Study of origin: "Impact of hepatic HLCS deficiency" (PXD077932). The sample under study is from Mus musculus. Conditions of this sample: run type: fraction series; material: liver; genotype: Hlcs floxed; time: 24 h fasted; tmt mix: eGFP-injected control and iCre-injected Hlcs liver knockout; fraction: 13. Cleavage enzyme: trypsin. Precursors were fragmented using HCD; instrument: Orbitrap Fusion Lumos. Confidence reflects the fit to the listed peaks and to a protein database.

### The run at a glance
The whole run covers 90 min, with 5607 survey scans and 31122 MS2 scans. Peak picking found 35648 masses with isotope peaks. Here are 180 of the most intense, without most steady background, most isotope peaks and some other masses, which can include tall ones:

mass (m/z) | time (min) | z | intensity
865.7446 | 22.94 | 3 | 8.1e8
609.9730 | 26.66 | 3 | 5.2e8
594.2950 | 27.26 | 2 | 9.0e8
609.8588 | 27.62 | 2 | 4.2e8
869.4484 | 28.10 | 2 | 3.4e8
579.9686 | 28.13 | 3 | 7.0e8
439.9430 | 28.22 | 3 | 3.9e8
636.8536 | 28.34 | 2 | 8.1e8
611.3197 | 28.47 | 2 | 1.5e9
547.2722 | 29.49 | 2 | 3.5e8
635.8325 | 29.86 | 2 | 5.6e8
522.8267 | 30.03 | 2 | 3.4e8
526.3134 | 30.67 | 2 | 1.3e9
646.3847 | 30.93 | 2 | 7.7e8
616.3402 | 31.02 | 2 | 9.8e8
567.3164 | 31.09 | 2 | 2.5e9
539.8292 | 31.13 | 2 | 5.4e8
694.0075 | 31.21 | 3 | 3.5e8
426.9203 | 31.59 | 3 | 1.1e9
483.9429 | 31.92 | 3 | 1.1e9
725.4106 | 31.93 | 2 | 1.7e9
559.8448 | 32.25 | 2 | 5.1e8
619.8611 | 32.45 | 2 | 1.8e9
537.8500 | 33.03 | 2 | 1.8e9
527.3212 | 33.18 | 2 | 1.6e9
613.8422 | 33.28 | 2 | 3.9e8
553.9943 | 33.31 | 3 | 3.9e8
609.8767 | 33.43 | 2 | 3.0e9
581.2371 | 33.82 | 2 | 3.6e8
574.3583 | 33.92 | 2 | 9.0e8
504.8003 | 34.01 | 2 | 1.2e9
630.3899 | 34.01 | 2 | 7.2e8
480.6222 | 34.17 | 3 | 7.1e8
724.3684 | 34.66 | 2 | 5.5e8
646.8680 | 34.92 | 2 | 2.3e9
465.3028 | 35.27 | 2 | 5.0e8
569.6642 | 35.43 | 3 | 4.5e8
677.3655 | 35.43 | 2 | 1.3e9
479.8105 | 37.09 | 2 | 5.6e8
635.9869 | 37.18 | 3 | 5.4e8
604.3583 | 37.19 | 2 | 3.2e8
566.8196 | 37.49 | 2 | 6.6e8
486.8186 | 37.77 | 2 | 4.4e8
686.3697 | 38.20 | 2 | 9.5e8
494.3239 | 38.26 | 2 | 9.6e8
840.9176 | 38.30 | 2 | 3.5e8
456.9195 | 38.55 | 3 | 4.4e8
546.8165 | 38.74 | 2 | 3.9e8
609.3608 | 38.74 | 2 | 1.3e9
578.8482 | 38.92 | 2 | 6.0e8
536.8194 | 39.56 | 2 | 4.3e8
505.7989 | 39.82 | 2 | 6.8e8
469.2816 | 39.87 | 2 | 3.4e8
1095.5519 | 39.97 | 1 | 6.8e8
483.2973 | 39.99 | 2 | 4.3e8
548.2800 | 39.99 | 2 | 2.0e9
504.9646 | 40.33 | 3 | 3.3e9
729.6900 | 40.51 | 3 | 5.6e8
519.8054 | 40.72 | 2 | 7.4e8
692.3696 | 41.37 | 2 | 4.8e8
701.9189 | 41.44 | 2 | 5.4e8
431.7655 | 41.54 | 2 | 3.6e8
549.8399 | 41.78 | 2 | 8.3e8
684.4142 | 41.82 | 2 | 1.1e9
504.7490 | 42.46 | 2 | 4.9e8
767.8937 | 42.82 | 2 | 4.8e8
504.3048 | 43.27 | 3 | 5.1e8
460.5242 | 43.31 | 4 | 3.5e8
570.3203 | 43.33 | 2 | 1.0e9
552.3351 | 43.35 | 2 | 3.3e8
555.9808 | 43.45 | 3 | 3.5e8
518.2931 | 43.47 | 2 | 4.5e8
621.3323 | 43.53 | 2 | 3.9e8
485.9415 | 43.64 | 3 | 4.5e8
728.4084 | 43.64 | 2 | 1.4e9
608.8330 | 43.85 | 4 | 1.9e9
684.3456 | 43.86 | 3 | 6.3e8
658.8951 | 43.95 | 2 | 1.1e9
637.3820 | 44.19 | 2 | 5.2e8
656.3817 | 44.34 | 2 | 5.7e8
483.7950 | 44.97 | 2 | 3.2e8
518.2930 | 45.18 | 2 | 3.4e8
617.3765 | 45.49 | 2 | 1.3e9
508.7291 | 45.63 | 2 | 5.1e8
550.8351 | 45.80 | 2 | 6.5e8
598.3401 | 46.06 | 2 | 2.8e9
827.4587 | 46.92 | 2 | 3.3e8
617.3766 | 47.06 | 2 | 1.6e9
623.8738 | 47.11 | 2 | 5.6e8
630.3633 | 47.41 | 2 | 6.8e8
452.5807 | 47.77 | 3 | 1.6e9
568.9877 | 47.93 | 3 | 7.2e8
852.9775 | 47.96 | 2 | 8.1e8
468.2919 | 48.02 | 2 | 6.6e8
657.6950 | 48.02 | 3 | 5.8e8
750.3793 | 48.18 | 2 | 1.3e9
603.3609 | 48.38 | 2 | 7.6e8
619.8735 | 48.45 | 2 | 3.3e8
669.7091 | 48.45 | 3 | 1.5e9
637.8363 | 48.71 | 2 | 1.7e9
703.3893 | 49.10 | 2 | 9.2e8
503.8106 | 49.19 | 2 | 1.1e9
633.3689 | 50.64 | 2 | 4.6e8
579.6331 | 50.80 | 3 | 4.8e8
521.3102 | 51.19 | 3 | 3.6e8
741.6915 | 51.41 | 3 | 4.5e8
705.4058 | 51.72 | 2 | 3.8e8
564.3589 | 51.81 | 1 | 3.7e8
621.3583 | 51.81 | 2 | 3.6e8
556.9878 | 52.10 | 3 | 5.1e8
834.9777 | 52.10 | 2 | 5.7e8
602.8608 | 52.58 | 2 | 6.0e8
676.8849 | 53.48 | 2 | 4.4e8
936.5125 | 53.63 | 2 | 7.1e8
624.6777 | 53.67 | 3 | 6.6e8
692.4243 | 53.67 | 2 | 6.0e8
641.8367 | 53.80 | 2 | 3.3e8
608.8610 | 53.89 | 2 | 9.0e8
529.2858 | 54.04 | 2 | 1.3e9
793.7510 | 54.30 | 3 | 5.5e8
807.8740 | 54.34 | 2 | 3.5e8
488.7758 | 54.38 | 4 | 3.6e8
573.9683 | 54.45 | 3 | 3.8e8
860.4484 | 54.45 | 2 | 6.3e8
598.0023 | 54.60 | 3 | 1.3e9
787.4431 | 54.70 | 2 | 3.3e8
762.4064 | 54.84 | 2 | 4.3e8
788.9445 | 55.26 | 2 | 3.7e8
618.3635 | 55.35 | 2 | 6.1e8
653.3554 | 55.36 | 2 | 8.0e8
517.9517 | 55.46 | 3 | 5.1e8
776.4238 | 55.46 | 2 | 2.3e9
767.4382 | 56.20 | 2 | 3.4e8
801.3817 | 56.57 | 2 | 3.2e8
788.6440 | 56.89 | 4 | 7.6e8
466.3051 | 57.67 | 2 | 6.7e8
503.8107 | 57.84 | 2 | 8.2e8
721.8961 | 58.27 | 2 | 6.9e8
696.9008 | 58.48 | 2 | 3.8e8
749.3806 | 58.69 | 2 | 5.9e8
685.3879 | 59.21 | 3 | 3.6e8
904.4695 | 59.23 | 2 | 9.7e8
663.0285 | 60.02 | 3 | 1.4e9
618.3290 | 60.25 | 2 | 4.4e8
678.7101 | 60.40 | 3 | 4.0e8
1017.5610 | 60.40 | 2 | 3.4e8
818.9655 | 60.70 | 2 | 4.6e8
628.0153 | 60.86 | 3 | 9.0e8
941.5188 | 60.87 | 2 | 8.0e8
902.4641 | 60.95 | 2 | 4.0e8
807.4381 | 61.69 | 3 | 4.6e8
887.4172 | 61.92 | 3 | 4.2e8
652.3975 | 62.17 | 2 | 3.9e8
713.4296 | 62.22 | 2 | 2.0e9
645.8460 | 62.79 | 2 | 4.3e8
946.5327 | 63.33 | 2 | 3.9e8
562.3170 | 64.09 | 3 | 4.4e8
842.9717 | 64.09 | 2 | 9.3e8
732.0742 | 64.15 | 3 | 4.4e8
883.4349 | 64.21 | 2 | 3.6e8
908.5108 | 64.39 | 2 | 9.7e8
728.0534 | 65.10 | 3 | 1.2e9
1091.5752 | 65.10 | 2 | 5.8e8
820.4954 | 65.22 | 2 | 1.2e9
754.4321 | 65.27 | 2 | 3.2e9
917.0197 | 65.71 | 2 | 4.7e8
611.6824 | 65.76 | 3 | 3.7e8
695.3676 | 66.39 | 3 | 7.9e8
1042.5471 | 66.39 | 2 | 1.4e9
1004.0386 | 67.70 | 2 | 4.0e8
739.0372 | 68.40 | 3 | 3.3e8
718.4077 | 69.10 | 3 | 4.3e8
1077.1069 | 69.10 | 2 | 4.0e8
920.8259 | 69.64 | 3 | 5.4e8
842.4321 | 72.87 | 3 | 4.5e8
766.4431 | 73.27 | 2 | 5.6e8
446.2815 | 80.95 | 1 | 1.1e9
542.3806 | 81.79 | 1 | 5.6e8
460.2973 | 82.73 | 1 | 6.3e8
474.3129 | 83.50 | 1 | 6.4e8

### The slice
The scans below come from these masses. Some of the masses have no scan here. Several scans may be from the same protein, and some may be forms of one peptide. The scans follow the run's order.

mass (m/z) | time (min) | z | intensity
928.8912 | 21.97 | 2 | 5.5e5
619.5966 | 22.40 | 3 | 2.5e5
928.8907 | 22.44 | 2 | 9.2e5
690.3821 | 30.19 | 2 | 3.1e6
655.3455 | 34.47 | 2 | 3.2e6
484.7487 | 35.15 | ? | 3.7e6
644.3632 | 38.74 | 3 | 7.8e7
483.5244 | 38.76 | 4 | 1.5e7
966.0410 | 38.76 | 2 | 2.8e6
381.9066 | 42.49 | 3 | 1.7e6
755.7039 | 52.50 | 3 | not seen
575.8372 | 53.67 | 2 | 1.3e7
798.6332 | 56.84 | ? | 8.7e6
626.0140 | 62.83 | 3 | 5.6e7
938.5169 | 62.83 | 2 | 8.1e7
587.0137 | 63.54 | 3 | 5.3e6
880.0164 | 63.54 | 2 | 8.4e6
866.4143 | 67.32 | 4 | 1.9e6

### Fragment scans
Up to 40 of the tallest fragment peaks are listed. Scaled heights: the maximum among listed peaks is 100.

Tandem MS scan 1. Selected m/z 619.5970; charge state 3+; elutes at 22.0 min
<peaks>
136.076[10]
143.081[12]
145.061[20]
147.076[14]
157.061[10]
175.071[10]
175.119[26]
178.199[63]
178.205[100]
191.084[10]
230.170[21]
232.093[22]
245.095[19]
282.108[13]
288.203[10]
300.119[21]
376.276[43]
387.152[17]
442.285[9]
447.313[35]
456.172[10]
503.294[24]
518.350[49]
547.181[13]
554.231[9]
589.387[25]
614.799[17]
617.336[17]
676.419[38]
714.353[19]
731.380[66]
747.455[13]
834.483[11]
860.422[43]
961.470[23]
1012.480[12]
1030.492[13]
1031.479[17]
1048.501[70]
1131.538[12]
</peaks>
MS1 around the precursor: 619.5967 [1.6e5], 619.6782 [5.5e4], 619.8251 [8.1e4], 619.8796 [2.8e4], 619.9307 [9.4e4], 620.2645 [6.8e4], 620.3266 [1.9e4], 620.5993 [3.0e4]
Annotation:
145.061 b2
175.119 y1
232.093 b3
282.108 int. DSP-H2O
288.203 y2
300.119 int. DSP
503.294 y4
547.181 b6-H2O
617.336 y5
714.353 y6-NH3
731.380 y6
860.422 y7
961.470 y8
1030.492 y9-H2O
1031.479 y9-NH3
1048.501 y9
1131.538 y10-CH4SO
Peptide matches:
- SGSMDSPM(+15.99)STENNSQLR (high)
- SGSM(+15.99)DSPMSTENNSQLR (very low)
- SGSMDSP(+15.99)MSTENNSQLR (very low)
The peaks do not settle the modification site.
From: von Willebrand factor A domain-containing protein 5A (Vwa5a, Q99KC8)

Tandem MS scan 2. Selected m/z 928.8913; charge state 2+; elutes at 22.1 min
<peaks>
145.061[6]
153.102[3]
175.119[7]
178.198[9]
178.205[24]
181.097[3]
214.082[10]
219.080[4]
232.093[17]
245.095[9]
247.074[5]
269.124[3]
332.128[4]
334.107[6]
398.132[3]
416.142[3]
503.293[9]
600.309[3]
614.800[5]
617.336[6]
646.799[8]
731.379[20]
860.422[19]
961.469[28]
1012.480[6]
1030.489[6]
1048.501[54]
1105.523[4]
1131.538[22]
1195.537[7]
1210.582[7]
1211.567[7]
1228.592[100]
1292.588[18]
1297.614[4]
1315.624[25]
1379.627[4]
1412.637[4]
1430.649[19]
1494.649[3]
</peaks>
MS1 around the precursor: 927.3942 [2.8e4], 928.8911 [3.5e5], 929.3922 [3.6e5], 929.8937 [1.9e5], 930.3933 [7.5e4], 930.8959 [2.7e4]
Same neutral mass as scan 1, in a different charge state and at about the same time. The peaks in common include that scan's b3, y1, y4, y5, y6, y7, y8 and y9.
Annotation:
145.061 b2
175.119 y1
214.082 b3-H2O
219.080 int. SM
232.093 b3
245.095 int. PM(+15.99)
247.074 int. MD
332.128 int. SPM(+15.99)
334.107 int. SMD
503.293 y4
600.309 y5-NH3
614.800 y11-CH4SO(2+)
617.336 y5
646.799 y11(2+)
731.379 y6
860.422 y7
961.469 y8
1030.489 y9-H2O
1048.501 y9
1131.538 y10-CH4SO
1195.537 y10
1228.592 y11-CH4SO
1292.588 y11
1315.624 y12-CH4SO
1379.627 y12
1430.649 y13-CH4SO
1494.649 y13
Peptide matches:
- SGSMDSPM(+15.99)STENNSQLR (very high)
From: von Willebrand factor A domain-containing protein 5A (Vwa5a, Q99KC8)

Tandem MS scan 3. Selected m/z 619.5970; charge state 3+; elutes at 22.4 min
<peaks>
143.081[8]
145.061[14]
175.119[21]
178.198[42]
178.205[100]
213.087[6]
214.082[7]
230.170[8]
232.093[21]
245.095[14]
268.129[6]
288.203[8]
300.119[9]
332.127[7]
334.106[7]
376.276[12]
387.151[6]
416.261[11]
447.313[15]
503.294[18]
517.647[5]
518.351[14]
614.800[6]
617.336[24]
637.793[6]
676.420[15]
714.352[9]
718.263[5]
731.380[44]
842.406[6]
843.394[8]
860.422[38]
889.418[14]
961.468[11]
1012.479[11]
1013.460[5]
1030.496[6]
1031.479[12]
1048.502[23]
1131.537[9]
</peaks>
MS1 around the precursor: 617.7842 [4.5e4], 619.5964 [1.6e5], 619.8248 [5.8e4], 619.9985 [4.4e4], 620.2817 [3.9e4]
The same precursor as scan 1 and at about the same time. The peaks in common include scan 1's y1, y2, y4, y5, y6, y7, y8 and y9.
Annotation:
145.061 b2
175.119 y1
214.082 b3-H2O
232.093 b3
245.095 int. PM(+15.99)
288.203 y2
300.119 int. DSP
332.127 int. SPM(+15.99)
334.106 int. SMD
416.261 y3
503.294 y4
617.336 y5
637.793 y11-H2O(2+)
714.352 y6-NH3
731.380 y6
842.406 y7-H2O
843.394 y7-NH3
860.422 y7
961.468 y8
1030.496 y9-H2O
1031.479 y9-NH3
1048.502 y9
1131.537 y10-CH4SO
Peptide matches:
- SGSMDSPM(+15.99)STENNSQLR (low)
- SGSM(+15.99)DSPMSTENNSQLR (very low)
The peaks do not settle the modification site.
From: von Willebrand factor A domain-containing protein 5A (Vwa5a, Q99KC8)

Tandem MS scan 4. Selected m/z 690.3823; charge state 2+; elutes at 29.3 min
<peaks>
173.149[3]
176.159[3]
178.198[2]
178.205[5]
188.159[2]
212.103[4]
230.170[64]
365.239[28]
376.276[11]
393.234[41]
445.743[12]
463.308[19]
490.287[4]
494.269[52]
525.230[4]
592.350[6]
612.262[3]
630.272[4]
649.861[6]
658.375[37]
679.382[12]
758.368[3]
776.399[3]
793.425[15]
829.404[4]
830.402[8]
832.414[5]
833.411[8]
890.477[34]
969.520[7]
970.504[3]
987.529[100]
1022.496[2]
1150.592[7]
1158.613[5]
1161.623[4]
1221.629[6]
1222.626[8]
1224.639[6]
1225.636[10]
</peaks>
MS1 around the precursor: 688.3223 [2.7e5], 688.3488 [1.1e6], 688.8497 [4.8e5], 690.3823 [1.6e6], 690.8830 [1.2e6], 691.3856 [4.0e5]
Annotation:
212.103 int. PN
230.170 cleaved tag
365.239 a1
376.276 y1
393.234 b1
445.743 y6(2+)
463.308 y2
490.287 b2
494.269 y7(2+)
525.230 int. PPNSE
592.350 y3
612.262 int. PPNSES
679.382 y4
776.399 y5-NH3
793.425 y5
890.477 y6
969.520 y7-H2O
970.504 y7-NH3
987.529 y7
Peptide matches:
- (+229.16)-YPPNSESK(+229.16) (very high)
From: Aldehyde dehydrogenase family 3 member A2 (Aldh3a2, P47740)

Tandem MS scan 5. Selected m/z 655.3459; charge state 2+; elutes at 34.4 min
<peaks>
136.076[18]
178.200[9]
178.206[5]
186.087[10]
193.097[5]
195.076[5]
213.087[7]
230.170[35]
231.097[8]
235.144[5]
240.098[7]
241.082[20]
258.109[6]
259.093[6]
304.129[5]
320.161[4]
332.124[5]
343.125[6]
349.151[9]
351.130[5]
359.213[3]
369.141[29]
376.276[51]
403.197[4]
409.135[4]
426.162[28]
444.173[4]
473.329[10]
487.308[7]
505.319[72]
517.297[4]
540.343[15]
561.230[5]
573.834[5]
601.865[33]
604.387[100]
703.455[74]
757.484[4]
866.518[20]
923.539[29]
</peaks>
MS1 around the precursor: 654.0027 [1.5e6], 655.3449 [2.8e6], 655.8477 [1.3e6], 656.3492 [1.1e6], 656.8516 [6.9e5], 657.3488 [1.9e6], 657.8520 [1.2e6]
Annotation:
136.076 Imm-Y
186.087 int. QG
230.170 cleaved tag
231.097 a2
240.098 int. EQ-H2O
241.082 b2-H2O
258.109 int. EQ
259.093 b2
320.161 int. GYV
349.151 int. QGY
369.141 b3-H2O
376.276 y1
426.162 b4-H2O
444.173 b4
487.308 y2-H2O
505.319 y2
517.297 y7-H2O(2+)
604.387 y3
703.455 y4
866.518 y5
923.539 y6
Peptide matches:
- EEQGYVVEK(+229.16) (very high)
From: GRIP and coiled-coil domain-containing protein 2 (Gcc2, Q8CHG3)

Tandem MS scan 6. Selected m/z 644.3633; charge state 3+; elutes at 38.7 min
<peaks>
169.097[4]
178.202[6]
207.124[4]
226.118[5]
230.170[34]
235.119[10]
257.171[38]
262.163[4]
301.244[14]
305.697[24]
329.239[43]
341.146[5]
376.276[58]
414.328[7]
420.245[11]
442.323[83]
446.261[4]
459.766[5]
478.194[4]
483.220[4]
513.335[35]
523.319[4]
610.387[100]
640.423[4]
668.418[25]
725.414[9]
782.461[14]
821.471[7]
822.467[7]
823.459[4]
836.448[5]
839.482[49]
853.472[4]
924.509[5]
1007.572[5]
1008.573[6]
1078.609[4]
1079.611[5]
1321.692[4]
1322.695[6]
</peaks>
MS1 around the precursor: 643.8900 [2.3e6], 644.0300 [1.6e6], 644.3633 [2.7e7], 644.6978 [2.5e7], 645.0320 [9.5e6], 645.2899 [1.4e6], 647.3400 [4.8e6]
Annotation:
169.097 int. PA
207.124 int. PH-CO
226.118 int. GPA
230.170 cleaved tag
235.119 int. PH
257.171 y2(2+)
301.244 a1
305.697 y3(2+)
329.239 b1
341.146 int. PEN
376.276 y1
414.328 a2
442.323 b2
483.220 int. PAAQD
513.335 y2
610.387 y3
640.423 a4
668.418 b4
725.414 y4
782.461 b5
821.471 b6-H2O
822.467 b6-H2O+i
836.448 y5-NH3
839.482 b6
853.472 y5
924.509 y6
1007.572 b8
1008.573 b8+i
1078.609 b9
1079.611 b9+i
1321.692 b11
Peptide matches:
- (+229.16)-VIPENGPAAQDPHK(+229.16) (very high)
From: 2-oxoglutarate dehydrogenase complex component E1 (Ogdh, Q60597)

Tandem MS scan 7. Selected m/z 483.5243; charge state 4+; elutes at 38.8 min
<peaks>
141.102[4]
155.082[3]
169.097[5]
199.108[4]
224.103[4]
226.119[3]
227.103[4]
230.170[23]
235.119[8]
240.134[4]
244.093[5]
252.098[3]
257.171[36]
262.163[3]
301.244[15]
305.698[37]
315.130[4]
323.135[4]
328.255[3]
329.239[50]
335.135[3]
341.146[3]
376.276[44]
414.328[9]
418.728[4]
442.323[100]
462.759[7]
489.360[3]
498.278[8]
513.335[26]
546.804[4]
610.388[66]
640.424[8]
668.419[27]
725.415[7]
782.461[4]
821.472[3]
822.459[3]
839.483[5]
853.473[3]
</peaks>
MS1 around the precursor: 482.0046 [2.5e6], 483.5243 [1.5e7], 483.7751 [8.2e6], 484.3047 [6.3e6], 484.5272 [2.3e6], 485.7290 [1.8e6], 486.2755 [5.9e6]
Same neutral mass as scan 6, at another charge and at about the same time. Shared peaks include scan 6's b6, y1, y2, y2(2+), y3, y3(2+), y4 and y5.
Annotation:
141.102 int. PA-CO
155.082 int. GP
169.097 int. PA
199.108 int. PE-CO
226.119 int. GPA
227.103 int. PE
230.170 cleaved tag
235.119 int. PH
240.134 int. PAA
244.093 int. EN
257.171 y2(2+)
301.244 a1
305.698 y3(2+)
315.130 int. AQD
323.135 int. PEN-H2O
329.239 b1
341.146 int. PEN
376.276 y1
414.328 a2
418.728 y5-NH3(2+)
442.323 b2
462.759 y6(2+)
498.278 y7(2+)
513.335 y2
546.804 y8(2+)
610.388 y3
640.424 a4
668.419 b4
725.415 y4
782.461 b5
821.472 b6-H2O
822.459 b6-NH3
839.483 b6
853.473 y5
Peptide matches:
- (+229.16)-VIPENGPAAQDPHK(+229.16) (very high)
From: 2-oxoglutarate dehydrogenase complex component E1 (Ogdh, Q60597)

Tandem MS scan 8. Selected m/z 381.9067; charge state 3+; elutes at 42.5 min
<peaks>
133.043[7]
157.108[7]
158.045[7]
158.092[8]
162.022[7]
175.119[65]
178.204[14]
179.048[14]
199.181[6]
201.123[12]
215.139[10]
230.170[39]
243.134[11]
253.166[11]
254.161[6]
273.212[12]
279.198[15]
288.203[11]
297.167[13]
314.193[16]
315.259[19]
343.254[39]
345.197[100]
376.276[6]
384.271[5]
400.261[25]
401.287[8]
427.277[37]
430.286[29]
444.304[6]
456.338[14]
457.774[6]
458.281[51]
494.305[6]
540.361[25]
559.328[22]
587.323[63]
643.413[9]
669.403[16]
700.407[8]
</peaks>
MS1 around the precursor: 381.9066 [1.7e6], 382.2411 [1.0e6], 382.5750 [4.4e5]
Annotation:
157.108 y1-H2O
158.092 y1-NH3
175.119 y1
215.139 int. LE-CO
230.170 cleaved tag
243.134 int. LE
279.198 y4(2+)
314.193 y2-NH3
345.197 b1
400.261 y6(2+)
427.277 y3-NH3
430.286 a2
444.304 y3
458.281 b2
540.361 y4-NH3
559.328 a3
587.323 b3
669.403 y5-NH3
700.407 b4
Peptide matches:
- (+229.16)-DLEIIRR (very high)
From: LYR motif-containing protein 4 (Lyrm4, Q8K215)

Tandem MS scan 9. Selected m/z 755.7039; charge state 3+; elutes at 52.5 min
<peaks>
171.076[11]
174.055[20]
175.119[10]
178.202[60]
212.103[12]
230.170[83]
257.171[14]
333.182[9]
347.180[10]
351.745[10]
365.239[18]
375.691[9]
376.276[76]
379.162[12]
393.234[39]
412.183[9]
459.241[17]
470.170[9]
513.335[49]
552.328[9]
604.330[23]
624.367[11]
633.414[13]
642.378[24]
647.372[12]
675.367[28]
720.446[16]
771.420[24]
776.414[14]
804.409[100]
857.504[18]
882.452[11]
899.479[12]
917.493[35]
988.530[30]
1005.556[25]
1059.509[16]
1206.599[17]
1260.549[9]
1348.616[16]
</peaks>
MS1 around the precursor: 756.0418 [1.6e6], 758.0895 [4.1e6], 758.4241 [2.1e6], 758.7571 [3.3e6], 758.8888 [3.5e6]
Annotation:
212.103 int. PN
230.170 cleaved tag
257.171 y2(2+)
365.239 a1
376.276 y1
393.234 b1
412.183 int. PNAE
513.335 y2
604.330 b3
624.367 y3-H2O
642.378 y3
647.372 a4
675.367 b4
771.420 y4
776.414 a5
804.409 b5
882.452 y5-NH3
899.479 y5
917.493 b6
988.530 b7
1059.509 y6
1206.599 b8
1260.549 y7-NH3
1348.616 y8
Peptide matches:
- (+229.16)-YPNAELAW(+31.99)C(+57.02)QEEHK(+229.16) (high)
From: 2-oxoglutarate dehydrogenase complex component E1 (Ogdh, Q60597)

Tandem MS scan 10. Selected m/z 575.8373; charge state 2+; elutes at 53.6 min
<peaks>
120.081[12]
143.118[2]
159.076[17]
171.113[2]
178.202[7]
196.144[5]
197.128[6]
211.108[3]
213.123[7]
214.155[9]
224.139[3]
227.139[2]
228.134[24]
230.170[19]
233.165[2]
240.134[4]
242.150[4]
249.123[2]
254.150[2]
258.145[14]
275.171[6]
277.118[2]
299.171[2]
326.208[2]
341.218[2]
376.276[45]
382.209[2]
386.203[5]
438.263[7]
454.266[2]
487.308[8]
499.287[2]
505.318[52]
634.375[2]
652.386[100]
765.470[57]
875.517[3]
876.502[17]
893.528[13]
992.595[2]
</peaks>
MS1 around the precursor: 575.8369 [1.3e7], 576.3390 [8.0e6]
Annotation:
120.081 Imm-F
143.118 int. AV-CO
159.076 b2
171.113 int. AV
214.155 int. QL-CO
228.134 int. VQ
230.170 cleaved tag
240.134 b3-H2O
242.150 int. QL
249.123 int. FE-CO
258.145 b3
277.118 int. FE
299.171 int. AVQ
341.218 int. VQL
376.276 y1
386.203 b4
438.263 y5-H2O(2+)
487.308 y2-H2O
499.287 b5
505.318 y2
634.375 y3-H2O
652.386 y3
765.470 y4
875.517 y5-H2O
876.502 y5-NH3
893.528 y5
992.595 y6
Peptide matches:
- SAVQLFEK(+229.16) (very high)
From: Choline/ethanolaminephosphotransferase 1 (Cept1, Q8BGS7)

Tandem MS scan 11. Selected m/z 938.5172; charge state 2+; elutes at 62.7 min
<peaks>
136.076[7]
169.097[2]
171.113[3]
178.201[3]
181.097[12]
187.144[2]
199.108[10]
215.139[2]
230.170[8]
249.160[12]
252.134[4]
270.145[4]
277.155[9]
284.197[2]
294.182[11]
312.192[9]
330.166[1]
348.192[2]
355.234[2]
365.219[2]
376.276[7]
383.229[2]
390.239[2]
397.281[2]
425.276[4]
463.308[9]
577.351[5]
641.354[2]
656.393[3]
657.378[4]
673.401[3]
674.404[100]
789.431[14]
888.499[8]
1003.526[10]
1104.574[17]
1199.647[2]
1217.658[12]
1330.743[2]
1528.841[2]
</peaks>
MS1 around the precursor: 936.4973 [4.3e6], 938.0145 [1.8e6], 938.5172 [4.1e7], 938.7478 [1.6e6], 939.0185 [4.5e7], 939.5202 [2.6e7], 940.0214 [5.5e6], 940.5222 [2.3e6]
Annotation:
136.076 Imm-Y
169.097 int. AP
171.113 int. PT-CO
181.097 int. PT-H2O
187.144 int. TI-CO
199.108 int. PT
215.139 int. TI
230.170 cleaved tag
249.160 a2
252.134 int. APT-H2O
270.145 int. APT
277.155 b2
294.182 int. PTI-H2O
312.192 int. PTI
330.166 int. LTD
348.192 b3
376.276 y1
383.229 int. LAPT
425.276 int. PTIL
463.308 y2
577.351 y3
641.354 int. PTILTD
656.393 y4-H2O
657.378 y4-NH3
674.404 y4
789.431 y5
888.499 y6
1003.526 y7
1104.574 y8
1199.647 y9-H2O
1217.658 y9
1330.743 y10
1528.841 y12
Peptide matches:
- YLAPTILTDVDPNSK(+229.16) (very high)
From: Aldehyde dehydrogenase family 3 member A2 (Aldh3a2, P47740)

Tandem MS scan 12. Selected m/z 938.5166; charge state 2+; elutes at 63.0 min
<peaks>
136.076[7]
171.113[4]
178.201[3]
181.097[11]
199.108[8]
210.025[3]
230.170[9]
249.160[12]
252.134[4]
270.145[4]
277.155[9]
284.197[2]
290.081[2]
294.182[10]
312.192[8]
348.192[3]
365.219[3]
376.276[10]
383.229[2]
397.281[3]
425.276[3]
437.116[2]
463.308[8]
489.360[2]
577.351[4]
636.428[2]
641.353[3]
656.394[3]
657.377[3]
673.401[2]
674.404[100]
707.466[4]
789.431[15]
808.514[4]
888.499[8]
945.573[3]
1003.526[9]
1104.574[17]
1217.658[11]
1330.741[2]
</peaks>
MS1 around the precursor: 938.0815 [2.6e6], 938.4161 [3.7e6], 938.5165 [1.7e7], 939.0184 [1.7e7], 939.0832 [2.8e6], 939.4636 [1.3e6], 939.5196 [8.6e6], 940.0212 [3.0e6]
The same precursor as scan 11 and at about the same time. The peaks in common include that scan's y3, y4, y5, y6, y7, y8, y9 and y10.
Annotation:
136.076 Imm-Y
171.113 int. PT-CO
181.097 int. PT-H2O
199.108 int. PT
230.170 cleaved tag
249.160 a2
252.134 int. APT-H2O
270.145 int. APT
277.155 b2
294.182 int. PTI-H2O
312.192 int. PTI
348.192 b3
376.276 y1
383.229 int. LAPT
425.276 int. PTIL
463.308 y2
577.351 y3
641.353 int. PTILTD
656.394 y4-H2O
657.377 y4-NH3
674.404 y4
789.431 y5
888.499 y6
1003.526 y7
1104.574 y8
1217.658 y9
1330.741 y10
Peptide matches:
- YLAPTILTDVDPNSK(+229.16) (very high)
From: Aldehyde dehydrogenase family 3 member A2 (Aldh3a2, P47740)

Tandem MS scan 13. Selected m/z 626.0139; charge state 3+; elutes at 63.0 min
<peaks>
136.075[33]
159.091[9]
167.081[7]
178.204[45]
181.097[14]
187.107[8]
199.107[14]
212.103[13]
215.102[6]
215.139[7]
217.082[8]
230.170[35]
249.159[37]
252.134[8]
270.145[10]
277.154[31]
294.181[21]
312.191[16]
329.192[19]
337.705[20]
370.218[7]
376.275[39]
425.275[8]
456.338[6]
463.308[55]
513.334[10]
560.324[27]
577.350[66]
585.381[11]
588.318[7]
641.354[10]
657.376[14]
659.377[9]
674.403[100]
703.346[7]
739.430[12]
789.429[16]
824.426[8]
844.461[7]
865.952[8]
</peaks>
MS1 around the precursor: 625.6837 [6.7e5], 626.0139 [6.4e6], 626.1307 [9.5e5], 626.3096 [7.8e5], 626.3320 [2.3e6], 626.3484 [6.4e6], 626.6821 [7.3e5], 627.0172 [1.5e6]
The same neutral mass as scan 11, in a different charge state and at about the same time. The peaks in common include scan 11's b2, y1, y2, y3, y4 and y5.
Annotation:
136.075 Imm-Y
181.097 int. PT-H2O
187.107 int. DV-CO
199.107 int. PT
212.103 int. PN
215.102 int. DV
215.139 int. TI
217.082 int. TD
230.170 cleaved tag
249.159 a2
252.134 int. APT-H2O
270.145 int. APT
277.154 b2
294.181 int. PTI-H2O
312.191 int. PTI
329.192 y4-NH3(2+)
337.705 y4(2+)
376.275 y1
425.275 int. PTIL
463.308 y2
560.324 y3-NH3
577.350 y3
641.354 int. PTILTD
657.376 y4-NH3
659.377 b6
674.403 y4
789.429 y5
Peptide matches:
- YLAPTILTDVDPNSK(+229.16) (very high)
From: Aldehyde dehydrogenase family 3 member A2 (Aldh3a2, P47740)

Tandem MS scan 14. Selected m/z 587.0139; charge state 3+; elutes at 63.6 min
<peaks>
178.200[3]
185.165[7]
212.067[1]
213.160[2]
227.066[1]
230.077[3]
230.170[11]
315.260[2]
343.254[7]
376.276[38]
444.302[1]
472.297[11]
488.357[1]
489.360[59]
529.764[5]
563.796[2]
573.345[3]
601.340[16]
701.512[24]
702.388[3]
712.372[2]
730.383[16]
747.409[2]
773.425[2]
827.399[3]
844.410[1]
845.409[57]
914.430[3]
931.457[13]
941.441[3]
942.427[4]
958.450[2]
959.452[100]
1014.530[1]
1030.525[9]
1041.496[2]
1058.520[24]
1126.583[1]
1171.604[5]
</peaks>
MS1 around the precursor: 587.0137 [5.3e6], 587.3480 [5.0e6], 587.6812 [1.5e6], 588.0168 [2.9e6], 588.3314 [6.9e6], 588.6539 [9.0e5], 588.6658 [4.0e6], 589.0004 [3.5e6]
Annotation:
185.165 int. VL-CO
213.160 int. VL
230.077 int. DN
230.170 cleaved tag
315.260 a1
343.254 b1
376.276 y1
444.302 a2
472.297 b2
489.360 y2
573.345 a3
601.340 b3
701.512 y4
702.388 a4
712.372 b4-H2O
730.383 b4
827.399 b5-H2O
845.409 b5
931.457 a6
941.441 b6-H2O
942.427 b6-NH3
959.452 b6
1030.525 a7
1041.496 b7-NH3
1058.520 b7
1171.604 b8
Peptide matches:
- (+229.16)-LEEEDNVLVLK(+229.16) (very high)
From: Protein disulfide-isomerase (P4hb, P09103)

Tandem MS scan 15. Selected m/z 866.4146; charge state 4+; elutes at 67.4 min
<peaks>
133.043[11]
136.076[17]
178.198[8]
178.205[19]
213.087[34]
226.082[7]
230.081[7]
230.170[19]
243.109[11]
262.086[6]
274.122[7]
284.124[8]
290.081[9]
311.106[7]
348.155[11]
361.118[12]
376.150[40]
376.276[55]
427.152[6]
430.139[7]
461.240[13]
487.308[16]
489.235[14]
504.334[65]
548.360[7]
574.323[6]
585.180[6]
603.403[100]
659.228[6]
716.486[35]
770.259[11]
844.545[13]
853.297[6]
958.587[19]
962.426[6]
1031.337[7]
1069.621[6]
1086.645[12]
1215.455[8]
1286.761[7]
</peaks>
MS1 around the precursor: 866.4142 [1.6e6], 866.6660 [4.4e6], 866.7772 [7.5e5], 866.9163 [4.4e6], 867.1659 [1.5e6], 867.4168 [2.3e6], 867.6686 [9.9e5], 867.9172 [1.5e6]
Annotation:
133.043 Imm-C(cam)
136.076 Imm-Y
213.087 int. PD
230.170 cleaved tag
243.109 int. QN
262.086 int. M(+15.99)N
274.122 int. C(+57.02)I
284.124 int. APD
290.081 int. C(+57.02)E
311.106 b2
361.118 int. C(+57.02)EA
376.150 int. PDY
376.276 y1
487.308 y2-NH3
489.235 int. PDYI
504.334 y2
585.180 b4
603.403 y3
716.486 y4
770.259 b6
844.545 y5
853.297 b7-H2O
958.587 y6
1031.337 b8
1069.621 y7-NH3
1086.645 y7
1215.455 b10
1286.761 y9
Peptide matches:
- YM(+15.99)NC(+57.02)GQTC(+57.02)IAPDYILC(+57.02)EASLQNQIVQK(+229.16) (very high)
From: Aldehyde dehydrogenase family 3 member A2 (Aldh3a2, P47740)

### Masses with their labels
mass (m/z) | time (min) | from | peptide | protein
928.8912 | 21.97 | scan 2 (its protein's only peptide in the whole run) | SGSMDSPM(+15.99)STENNSQLR | Vwa5a (rests on one peptide)
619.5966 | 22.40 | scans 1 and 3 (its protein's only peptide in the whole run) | SGSMDSPM(+15.99)STENNSQLR (site uncertain) | Vwa5a (rests on one peptide)
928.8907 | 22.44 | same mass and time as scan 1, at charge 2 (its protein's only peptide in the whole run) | SGSMDSPM(+15.99)STENNSQLR (site uncertain) | Vwa5a (rests on one peptide)
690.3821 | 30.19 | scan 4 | (+229.16)-YPPNSESK(+229.16) | Aldh3a2
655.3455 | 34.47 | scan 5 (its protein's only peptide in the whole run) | EEQGYVVEK(+229.16) | Gcc2 (rests on one peptide)
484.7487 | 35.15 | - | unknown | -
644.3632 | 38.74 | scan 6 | (+229.16)-VIPENGPAAQDPHK(+229.16) | Ogdh
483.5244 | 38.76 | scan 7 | (+229.16)-VIPENGPAAQDPHK(+229.16) | Ogdh
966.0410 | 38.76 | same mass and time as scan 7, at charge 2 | (+229.16)-VIPENGPAAQDPHK(+229.16) | Ogdh
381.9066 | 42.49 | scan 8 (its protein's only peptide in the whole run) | (+229.16)-DLEIIRR | Lyrm4 (rests on one peptide)
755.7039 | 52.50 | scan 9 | (+229.16)-YPNAELAW(+31.99)C(+57.02)QEEHK(+229.16) | Ogdh
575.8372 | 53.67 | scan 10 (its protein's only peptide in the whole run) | SAVQLFEK(+229.16) | Cept1 (rests on one peptide)
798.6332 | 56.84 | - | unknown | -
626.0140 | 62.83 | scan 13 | YLAPTILTDVDPNSK(+229.16) | Aldh3a2
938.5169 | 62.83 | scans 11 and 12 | YLAPTILTDVDPNSK(+229.16) | Aldh3a2
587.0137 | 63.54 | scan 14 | (+229.16)-LEEEDNVLVLK(+229.16) | P4hb
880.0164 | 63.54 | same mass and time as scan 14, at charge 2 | (+229.16)-LEEEDNVLVLK(+229.16) | P4hb
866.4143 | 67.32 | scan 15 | YM(+15.99)NC(+57.02)GQTC(+57.02)IAPDYILC(+57.02)EASLQNQIVQK(+229.16) | Aldh3a2

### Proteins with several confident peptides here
- Scans 4, 11, 12, 13 and 15: 3 peptides of Aldehyde dehydrogenase family 3 member A2 (Aldh3a2, P47740). These scans cover residues 234-260, 312-326 and 440-447 of its 484 residues.
- Scans 6, 7 and 9: 2 peptides of 2-oxoglutarate dehydrogenase complex component E1 (Ogdh, Q60597). These scans cover residues 884-897 and 948-961 of its 1023 residues.